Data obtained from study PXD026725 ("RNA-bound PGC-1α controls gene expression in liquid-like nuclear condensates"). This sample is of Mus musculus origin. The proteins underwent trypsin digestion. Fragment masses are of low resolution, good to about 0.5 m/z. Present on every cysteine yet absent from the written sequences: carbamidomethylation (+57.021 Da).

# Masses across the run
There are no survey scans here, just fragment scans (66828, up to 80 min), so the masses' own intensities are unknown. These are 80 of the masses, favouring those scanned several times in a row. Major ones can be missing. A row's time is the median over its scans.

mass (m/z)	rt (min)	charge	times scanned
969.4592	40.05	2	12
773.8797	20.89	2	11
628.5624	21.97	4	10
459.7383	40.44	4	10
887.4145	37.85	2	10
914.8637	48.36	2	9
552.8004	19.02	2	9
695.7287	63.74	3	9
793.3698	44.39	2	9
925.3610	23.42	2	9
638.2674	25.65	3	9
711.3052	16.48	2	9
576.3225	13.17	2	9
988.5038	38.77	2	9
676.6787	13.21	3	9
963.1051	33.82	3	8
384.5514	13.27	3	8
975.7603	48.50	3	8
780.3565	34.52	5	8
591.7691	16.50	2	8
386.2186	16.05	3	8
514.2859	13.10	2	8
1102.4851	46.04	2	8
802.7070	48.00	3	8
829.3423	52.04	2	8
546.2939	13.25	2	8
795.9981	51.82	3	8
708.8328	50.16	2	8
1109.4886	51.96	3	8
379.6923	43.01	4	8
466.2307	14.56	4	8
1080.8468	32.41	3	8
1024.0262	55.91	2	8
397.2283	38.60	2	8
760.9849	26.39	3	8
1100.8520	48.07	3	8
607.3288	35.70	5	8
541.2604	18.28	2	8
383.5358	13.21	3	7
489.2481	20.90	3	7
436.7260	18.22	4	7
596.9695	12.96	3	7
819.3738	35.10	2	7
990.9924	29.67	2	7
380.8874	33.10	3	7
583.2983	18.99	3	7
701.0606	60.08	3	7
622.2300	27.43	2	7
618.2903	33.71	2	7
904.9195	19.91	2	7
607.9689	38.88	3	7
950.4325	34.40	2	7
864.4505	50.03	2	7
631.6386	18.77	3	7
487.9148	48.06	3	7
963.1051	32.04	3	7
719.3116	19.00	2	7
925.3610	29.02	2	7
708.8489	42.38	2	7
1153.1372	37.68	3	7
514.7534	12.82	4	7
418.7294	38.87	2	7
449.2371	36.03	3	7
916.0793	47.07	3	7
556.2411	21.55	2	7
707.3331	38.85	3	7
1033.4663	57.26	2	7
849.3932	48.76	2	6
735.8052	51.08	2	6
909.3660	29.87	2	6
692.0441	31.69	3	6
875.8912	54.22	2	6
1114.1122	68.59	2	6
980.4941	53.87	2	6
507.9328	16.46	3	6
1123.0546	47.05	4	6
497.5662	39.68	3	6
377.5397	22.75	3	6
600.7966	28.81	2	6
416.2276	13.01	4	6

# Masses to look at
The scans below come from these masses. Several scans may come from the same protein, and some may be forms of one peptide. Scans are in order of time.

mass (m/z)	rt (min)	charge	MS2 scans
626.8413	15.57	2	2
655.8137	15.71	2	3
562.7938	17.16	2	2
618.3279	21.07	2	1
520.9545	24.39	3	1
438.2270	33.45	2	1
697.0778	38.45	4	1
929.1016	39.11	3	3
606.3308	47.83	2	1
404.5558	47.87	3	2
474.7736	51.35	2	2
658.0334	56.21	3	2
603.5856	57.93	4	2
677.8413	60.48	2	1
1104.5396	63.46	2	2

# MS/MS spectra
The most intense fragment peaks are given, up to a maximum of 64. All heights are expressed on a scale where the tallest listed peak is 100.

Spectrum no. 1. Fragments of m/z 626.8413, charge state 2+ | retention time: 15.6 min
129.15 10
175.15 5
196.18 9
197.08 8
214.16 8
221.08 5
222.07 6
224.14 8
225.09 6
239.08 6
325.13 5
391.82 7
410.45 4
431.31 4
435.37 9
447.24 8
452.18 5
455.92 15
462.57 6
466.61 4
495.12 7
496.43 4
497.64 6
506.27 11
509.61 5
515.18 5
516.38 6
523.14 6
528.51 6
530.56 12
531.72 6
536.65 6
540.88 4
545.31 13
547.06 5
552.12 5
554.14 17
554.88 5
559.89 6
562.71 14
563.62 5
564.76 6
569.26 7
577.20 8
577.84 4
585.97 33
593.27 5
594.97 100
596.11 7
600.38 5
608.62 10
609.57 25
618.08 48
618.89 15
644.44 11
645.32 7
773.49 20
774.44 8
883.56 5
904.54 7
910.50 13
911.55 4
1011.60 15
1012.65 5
Sequence: QLTHENVQRK (99%)
Fragment assignments: 129.15 (y1-H2O), 214.16 (a2), 224.14 (b2-H2O), 431.31 (y3), 455.92 (y7^2), 506.27 (y8^2), 530.56 (y4), 531.72 (y4+i), 554.14 (b9^2 or y9-H2O^2), 618.08 (p-H2O^2), 644.44 (y5), 773.49 (y6), 774.44 (y6+i), 910.50 (y7), 911.55 (y7+i), 1011.60 (y8), 1012.65 (y8+i)

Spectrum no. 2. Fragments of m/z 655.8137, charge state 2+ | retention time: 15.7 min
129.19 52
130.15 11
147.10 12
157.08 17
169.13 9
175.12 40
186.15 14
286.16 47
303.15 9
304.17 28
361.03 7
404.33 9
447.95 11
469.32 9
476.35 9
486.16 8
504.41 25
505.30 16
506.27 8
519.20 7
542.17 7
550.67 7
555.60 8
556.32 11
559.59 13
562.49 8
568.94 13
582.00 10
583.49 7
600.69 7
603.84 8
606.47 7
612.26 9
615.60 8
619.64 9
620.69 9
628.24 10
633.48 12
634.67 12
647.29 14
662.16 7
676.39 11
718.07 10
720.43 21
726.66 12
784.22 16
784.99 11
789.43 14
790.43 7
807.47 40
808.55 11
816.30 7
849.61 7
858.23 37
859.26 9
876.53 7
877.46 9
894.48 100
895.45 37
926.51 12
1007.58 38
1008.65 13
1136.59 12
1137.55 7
Sequence: SSELSSSQSKDR (99%)
Fragment assignments: 147.10 (a2), 157.08 (b2-H2O), 175.12 (b2 or y1), 286.16 (b3-H2O), 304.17 (b3), 361.03 (y6^2), 404.33 (y7^2), 447.95 (y8^2), 476.35 (a5), 486.16 (b5-H2O), 504.41 (b5 or y9^2), 505.30 (y4), 568.94 (y10^2 or b11^2), 612.26 (y11^2), 633.48 (y5), 720.43 (y6), 789.43 (b8-NH3 or y7-H2O), 807.47 (y7), 808.55 (y7+i), 877.46 (y8-NH3), 894.48 (y8), 895.45 (y8+i), 1007.58 (y9), 1008.65 (y9+i), 1136.59 (y10 or b11)

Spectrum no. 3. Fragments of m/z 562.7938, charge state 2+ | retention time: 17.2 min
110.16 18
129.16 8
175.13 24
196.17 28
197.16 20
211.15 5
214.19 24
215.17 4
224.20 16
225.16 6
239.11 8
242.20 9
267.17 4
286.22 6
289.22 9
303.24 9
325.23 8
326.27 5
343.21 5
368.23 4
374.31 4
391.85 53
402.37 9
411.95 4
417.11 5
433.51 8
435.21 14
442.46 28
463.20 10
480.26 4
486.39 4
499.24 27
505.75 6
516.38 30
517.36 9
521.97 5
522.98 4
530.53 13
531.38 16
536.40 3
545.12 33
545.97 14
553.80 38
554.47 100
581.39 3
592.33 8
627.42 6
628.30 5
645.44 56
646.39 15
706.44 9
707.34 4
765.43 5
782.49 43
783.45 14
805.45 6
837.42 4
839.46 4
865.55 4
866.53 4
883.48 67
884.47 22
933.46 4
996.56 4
Against scan 1, this peptide measures about 128.10 Da lighter. Moved by the same mass: scan 1's y3 to 303.24 (y2 here), y4 to 402.37 (y3 here), y5 to 516.38 (y4 here), y6 to 645.44 (y5 here), y7 to 782.49 (y6 here).
Sequence: QLTHENVQR (99%)
Fragment assignments: 110.16 (H immonium), 175.13 (y1), 214.19 (a2), 224.20 (b2-H2O), 242.20 (b2), 286.22 (y2-NH3), 303.24 (y2), 325.23 (b3-H2O), 343.21 (b3), 391.85 (y6^2), 402.37 (y3), 442.46 (y7^2), 480.26 (b4), 499.24 (y4-NH3 or y8^2), 516.38 (y4), 517.36 (y4+i), 553.80 (p-H2O^2), 581.39 (a5), 592.33 (b5-NH3), 627.42 (y5-H2O), 645.44 (y5), 646.39 (y5+i), 706.44 (b6-NH3), 707.34 (b6-NH3+i), 765.43 (y6-NH3), 782.49 (y6), 783.45 (y6+i), 805.45 (b7-NH3), 865.55 (y7-H2O), 866.53 (y7-NH3), 883.48 (y7), 884.47 (y7+i), 933.46 (b8-NH3), 996.56 (y8)

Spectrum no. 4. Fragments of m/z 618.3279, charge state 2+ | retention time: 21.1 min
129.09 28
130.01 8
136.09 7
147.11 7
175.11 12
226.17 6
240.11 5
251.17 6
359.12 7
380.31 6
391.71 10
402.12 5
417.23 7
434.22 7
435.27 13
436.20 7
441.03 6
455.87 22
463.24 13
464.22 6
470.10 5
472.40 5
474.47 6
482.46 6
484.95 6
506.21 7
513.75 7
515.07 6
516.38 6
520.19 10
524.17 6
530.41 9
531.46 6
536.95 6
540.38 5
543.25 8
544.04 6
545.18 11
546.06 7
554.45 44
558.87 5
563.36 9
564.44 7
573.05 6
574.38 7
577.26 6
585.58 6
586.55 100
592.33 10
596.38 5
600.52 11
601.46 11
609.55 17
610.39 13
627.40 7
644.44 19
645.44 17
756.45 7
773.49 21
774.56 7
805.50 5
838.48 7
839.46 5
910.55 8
Compared with scan 1, the neutral mass is about 17.03 Da lighter. Shared peaks include scan 1's y4, y5, y6, y7 and y7^2.
Sequence: [Gln->pyro-Glu]-QLTHENVQRK (99%)
Fragment assignments: 129.09 (y1-H2O), 147.11 (y1), 435.27 (a4), 455.87 (y7^2), 463.24 (b4), 530.41 (y4), 574.38 (b5-H2O), 592.33 (b5), 609.55 (p-H2O^2), 627.40 (y5-NH3), 644.44 (y5), 756.45 (y6-NH3), 773.49 (y6), 774.56 (y6+i), 805.50 (b7), 910.55 (y7)

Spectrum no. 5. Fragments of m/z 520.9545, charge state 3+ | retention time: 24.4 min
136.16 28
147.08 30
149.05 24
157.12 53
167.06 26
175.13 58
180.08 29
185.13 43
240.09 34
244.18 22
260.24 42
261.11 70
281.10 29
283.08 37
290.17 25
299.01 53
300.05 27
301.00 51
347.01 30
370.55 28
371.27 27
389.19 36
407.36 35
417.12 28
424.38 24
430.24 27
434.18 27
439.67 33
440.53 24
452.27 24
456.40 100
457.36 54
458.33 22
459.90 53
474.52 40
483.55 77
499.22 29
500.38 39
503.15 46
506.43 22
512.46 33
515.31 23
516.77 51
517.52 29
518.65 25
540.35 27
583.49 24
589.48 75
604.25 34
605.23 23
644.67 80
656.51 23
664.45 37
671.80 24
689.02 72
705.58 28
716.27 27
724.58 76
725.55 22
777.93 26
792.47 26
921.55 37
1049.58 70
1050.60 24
Sequence: IAAQKQEQFKVDR (99%)
Fragment assignments: 157.12 (a2 or y1-H2O), 167.06 (b2-H2O), 175.13 (y1), 185.13 (b2), 290.17 (y2), 371.27 (y3-H2O), 389.19 (y3), 452.27 (y7-H2O^2), 459.90 (y11^3), 483.55 (y12^3), 512.46 (b5), 515.31 (p-H2O^3), 589.48 (y9^2), 664.45 (y5), 689.02 (y11^2), 724.58 (y12^2), 792.47 (y6), 921.55 (y7), 1049.58 (y8), 1050.60 (y8+i)

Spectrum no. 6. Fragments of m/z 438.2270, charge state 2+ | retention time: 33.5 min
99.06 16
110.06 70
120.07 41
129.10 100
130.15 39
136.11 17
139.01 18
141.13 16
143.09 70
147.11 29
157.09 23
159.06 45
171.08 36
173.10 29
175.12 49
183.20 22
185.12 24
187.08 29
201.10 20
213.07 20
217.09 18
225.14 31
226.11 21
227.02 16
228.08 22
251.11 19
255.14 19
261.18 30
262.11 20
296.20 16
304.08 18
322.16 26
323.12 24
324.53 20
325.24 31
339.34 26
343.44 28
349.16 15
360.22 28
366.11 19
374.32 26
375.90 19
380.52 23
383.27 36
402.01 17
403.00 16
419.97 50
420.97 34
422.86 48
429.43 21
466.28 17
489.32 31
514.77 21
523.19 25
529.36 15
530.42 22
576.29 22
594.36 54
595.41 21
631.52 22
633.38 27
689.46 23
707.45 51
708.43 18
Sequence: DALSDLNK (90%)
Fragment assignments: 129.10 (y1-H2O), 147.11 (y1), 159.06 (a2), 187.08 (b2), 261.18 (y2), 374.32 (y3), 429.43 (p-H2O^2), 489.32 (y4), 576.29 (y5), 689.46 (y6)

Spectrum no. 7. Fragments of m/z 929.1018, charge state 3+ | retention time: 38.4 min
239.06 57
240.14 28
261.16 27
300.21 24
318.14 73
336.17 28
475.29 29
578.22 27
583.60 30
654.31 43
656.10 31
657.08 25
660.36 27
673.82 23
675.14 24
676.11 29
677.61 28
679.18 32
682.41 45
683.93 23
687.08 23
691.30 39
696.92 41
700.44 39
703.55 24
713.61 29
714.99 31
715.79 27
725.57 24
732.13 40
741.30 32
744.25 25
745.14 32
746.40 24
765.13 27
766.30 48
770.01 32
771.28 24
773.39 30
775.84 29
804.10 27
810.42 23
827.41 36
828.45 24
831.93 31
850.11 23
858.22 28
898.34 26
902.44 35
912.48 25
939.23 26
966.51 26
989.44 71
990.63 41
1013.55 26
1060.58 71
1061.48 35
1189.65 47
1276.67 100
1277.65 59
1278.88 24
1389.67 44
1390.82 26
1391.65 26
Sequence: FSTYAPDKDENKLSEASGGLAENGER (90%)
Fragment assignments: 318.14 (b3-H2O), 336.17 (b3), 475.29 (y4), 578.22 (b10^2), 675.14 (y6), 746.40 (b13-H2O^2), 771.28 (b22^3 or y7-NH3), 902.44 (y9), 989.44 (y10), 990.63 (y10+i), 1060.58 (y11), 1061.48 (y11+i), 1189.65 (y12), 1389.67 (y14), 1390.82 (y14+i)

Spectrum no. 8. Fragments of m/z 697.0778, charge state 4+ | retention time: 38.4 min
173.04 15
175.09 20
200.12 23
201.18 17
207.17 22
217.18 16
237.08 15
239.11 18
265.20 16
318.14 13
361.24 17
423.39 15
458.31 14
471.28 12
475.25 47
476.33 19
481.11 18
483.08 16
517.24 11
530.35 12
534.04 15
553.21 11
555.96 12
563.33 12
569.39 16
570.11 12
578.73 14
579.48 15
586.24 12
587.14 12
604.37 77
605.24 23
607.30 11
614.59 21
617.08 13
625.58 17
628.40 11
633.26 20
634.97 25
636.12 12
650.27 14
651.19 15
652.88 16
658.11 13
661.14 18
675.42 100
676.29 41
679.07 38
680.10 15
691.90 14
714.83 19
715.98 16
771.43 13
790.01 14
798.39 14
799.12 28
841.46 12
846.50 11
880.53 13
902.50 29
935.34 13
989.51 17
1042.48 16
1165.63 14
The same neutral mass as scan 7, at another charge and at about the same time. Shared peaks include scan 7's y4, y6, y9 and y10.
Sequence: FSTYAPDKDENKLSEASGGLAENGER (99%)
Fragment assignments: 175.09 (y1), 207.17 (a2), 217.18 (b2-H2O), 361.24 (y3), 423.39 (y8^2), 471.28 (a4), 475.25 (y4), 476.33 (y4+i), 604.37 (y5), 605.24 (y5+i), 634.97 (b11^2), 675.42 (y6), 676.29 (y6+i), 771.43 (y7-NH3 or b22^3), 790.01 (b14-H2O^2), 799.12 (b14^2), 902.50 (y9), 989.51 (y10)

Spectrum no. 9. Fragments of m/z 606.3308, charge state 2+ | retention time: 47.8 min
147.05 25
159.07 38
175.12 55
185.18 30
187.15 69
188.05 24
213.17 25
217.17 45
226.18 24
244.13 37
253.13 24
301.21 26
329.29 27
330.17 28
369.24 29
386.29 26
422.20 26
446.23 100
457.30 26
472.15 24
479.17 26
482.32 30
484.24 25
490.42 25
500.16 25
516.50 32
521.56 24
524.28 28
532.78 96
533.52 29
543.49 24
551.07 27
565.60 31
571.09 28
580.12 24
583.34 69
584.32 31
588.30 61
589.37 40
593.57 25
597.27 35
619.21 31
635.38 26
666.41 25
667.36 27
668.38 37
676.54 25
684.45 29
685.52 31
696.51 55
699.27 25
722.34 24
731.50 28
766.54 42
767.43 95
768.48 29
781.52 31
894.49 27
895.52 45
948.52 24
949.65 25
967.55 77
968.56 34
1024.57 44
Sequence: FPSLALHPSSR (99%)
Fragment assignments: 175.12 (y1), 217.17 (a2), 446.23 (y4), 484.24 (y9^2), 532.78 (y10^2), 583.34 (y5), 584.32 (y5+i), 597.27 (p-H2O^2), 696.51 (y6), 766.54 (b7), 767.43 (y7), 768.48 (y7+i), 967.55 (y9), 968.56 (y9+i)

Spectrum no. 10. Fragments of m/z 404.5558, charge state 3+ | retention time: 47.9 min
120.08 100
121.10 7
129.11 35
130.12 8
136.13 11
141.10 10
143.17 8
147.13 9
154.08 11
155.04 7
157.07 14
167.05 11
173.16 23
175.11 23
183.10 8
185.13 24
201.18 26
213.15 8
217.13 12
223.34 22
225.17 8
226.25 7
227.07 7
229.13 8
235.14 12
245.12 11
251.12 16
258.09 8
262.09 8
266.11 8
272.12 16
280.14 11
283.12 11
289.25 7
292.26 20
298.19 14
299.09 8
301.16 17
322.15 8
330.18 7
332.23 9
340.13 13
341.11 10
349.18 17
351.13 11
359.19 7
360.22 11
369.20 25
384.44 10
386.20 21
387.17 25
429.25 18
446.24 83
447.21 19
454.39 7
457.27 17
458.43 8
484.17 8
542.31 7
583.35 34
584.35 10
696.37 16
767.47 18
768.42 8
Same neutral mass as scan 9, in a different charge state and at about the same time. Recurring here: scan 9's y1, y4, y5, y6, y7 and y9^2.
Sequence: FPSLALHPSSR (99%)
Fragment assignments: 120.08 (F immonium), 157.07 (y1-H2O), 175.11 (y1), 217.13 (a2), 227.07 (b2-H2O), 245.12 (b2), 262.09 (y2), 292.26 (y5^2), 349.18 (y3), 384.44 (y7^2), 429.25 (y4-NH3), 446.24 (y4), 447.21 (y4+i), 484.17 (y9^2), 583.35 (y5), 584.35 (y5+i), 696.37 (y6), 767.47 (y7), 768.42 (y7+i)

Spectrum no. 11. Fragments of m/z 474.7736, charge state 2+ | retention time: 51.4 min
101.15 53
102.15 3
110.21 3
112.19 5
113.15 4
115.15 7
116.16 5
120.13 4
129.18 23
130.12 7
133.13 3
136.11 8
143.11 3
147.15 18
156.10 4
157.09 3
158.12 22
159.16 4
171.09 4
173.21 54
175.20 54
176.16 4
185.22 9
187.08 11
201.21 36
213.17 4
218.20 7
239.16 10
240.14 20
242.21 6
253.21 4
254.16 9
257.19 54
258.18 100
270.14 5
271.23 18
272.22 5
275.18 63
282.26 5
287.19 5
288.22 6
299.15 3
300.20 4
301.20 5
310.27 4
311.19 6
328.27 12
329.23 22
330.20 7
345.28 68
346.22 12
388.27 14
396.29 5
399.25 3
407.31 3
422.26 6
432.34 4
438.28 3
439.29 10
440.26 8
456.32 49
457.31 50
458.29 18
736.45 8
Sequence: unknown

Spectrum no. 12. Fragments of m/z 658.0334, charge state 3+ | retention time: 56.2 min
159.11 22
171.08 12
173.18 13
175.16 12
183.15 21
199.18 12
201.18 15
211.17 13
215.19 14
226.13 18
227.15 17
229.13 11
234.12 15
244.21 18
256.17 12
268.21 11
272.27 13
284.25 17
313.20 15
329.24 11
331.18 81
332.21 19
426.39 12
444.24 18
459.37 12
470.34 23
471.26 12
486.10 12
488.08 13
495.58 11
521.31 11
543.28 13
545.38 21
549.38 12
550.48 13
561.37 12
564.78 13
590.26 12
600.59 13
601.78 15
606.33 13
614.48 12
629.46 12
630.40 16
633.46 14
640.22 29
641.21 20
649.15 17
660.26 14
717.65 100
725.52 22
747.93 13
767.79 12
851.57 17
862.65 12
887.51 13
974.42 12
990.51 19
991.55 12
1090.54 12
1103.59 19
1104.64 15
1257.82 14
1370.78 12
Sequence: TGLGPLPGTHGVLQAEIPSK (98%)
Fragment assignments: 159.11 (b2), 234.12 (y2), 244.21 (a3), 272.27 (b3), 313.20 (y3-H2O), 329.24 (b4), 331.18 (y3), 426.39 (b5 or y4-H2O), 444.24 (y4), 521.31 (y10^2 or b6-H2O), 590.26 (y11^2), 640.22 (y12^2), 717.65 (y14^2)

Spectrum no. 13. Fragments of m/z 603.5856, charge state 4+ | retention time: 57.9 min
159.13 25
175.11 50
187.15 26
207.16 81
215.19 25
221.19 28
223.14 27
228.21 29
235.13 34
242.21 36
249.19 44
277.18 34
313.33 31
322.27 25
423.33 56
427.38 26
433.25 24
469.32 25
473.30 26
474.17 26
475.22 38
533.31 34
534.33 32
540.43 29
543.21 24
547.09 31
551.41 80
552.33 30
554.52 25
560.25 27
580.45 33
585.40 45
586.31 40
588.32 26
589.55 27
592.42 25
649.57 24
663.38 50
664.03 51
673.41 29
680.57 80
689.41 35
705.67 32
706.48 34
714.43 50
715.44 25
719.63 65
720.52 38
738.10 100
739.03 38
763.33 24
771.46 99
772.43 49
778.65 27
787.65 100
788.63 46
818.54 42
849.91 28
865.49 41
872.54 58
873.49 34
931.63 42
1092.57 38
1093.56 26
Sequence: IKGAGLQLFRPSGITTGYQTFR (99%)
Fragment assignments: 175.11 (y1), 242.21 (b2), 322.27 (y2), 423.33 (y3), 427.38 (b5), 540.43 (b6), 543.21 (b10^2), 551.41 (y4), 552.33 (y4+i), 663.38 (b13^2), 714.43 (y5), 715.44 (y5+i), 771.46 (y6), 772.43 (y6+i), 849.91 (b17^2), 872.54 (y7), 873.49 (y7+i)

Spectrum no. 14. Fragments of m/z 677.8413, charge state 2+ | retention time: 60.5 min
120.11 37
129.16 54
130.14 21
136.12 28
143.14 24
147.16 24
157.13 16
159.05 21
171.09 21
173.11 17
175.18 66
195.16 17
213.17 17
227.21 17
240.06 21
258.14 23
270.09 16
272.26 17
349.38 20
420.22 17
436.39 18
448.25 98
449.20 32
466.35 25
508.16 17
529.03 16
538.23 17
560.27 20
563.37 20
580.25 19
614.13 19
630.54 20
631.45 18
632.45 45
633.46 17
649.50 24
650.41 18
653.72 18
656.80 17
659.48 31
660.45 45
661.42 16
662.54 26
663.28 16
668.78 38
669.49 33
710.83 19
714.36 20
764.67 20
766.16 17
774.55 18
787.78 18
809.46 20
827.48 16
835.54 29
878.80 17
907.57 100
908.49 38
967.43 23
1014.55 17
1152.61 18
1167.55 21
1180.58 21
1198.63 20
Sequence: unknown

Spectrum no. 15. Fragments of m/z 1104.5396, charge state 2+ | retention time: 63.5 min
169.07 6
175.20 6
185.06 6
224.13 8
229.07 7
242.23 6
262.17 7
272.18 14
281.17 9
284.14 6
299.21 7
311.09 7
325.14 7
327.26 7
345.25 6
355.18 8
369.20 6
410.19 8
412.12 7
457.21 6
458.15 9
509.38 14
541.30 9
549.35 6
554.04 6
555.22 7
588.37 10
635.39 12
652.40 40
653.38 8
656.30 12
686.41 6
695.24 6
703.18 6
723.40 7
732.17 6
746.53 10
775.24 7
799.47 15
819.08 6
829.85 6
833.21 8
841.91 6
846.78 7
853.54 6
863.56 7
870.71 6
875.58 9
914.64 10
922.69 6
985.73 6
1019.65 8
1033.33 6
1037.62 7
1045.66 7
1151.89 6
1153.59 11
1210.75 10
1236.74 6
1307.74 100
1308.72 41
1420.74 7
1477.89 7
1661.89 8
Sequence: GSSEEGPSGLPGPWAFPPSVPR (99%)
Fragment assignments: 175.20 (y1), 272.18 (y2), 458.15 (y4), 555.22 (y5), 635.39 (y6-NH3), 652.40 (y6), 653.38 (y6+i), 799.47 (y7), 853.54 (y8-NH3), 1153.59 (y10), 1210.75 (y11), 1307.74 (y12), 1308.72 (y12+i), 1420.74 (y13), 1477.89 (y14), 1661.89 (y16)

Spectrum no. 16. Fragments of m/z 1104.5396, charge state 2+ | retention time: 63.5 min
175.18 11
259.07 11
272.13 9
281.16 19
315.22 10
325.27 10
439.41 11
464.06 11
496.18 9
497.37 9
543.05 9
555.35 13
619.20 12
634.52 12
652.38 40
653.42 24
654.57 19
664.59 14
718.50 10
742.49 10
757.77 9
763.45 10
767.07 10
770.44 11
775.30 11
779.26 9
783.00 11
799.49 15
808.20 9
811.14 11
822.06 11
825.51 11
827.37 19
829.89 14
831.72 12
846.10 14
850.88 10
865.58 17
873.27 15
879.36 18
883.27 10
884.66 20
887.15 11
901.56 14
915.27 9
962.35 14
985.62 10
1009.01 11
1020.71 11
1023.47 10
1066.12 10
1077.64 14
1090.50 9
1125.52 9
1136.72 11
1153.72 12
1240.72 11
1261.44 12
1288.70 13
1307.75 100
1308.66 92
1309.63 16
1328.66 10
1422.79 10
The same precursor as scan 15 and at about the same time. Shared peaks include that scan's y1, y2, y5, y6, y7, y10 and y12.
Sequence: GSSEEGPSGLPGPWAFPPSVPR (90%)
Fragment assignments: 175.18 (y1), 272.13 (y2), 555.35 (y5), 652.38 (y6), 770.44 (b9-H2O), 783.00 (y15^2), 799.49 (y7), 831.72 (y16^2), 901.56 (b10), 1153.72 (y10), 1307.75 (y12), 1308.66 (y12+i)

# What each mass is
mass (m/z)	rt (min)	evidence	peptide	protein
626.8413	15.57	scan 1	QLTHENVQRK	Sf3a3
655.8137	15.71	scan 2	SSELSSSQSKDR	Fndc1
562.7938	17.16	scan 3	QLTHENVQR	Sf3a3
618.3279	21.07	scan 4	[Gln->pyro-Glu]-QLTHENVQRK	Sf3a3
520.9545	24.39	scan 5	IAAQKQEQFKVDR	B4galt7
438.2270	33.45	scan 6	DALSDLNK	Fndc1
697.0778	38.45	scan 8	FSTYAPDKDENKLSEASGGLAENGER	Zc3h15
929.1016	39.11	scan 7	FSTYAPDKDENKLSEASGGLAENGER	Zc3h15
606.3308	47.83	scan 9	FPSLALHPSSR	Inpp5j
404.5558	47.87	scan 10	FPSLALHPSSR	Inpp5j
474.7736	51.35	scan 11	unassigned	-
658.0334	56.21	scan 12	TGLGPLPGTHGVLQAEIPSK	Inpp5j
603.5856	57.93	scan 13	IKGAGLQLFRPSGITTGYQTFR	B4galt7
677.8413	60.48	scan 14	unassigned	-
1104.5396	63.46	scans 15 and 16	GSSEEGPSGLPGPWAFPPSVPR	Inpp5j

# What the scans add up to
- Scans 1, 3 and 4: 2 peptides of Splicing factor 3A subunit 3 (Sf3a3, Q9D554). These scans cover residues 339-348 of its 501 residues.
- Scans 2 and 6: 2 peptides of Fibronectin type III domain-containing protein 1 (Fndc1, A0A6I8MWX0). These scans cover residues 500-507 and 970-981 of its 1833 residues.
- Scans 5 and 13: 2 peptides of Beta-1,4-galactosyltransferase 7 (B4galt7, Q8R087). These scans cover residues 235-256 and 271-283 of its 327 residues.
- Scans 9, 10, 12, 15 and 16: 3 peptides of Phosphatidylinositol 4,5-bisphosphate 5-phosphatase A (Inpp5j, P59644). These scans cover residues 16-35, 891-901 and 932-953 of its 1003 residues.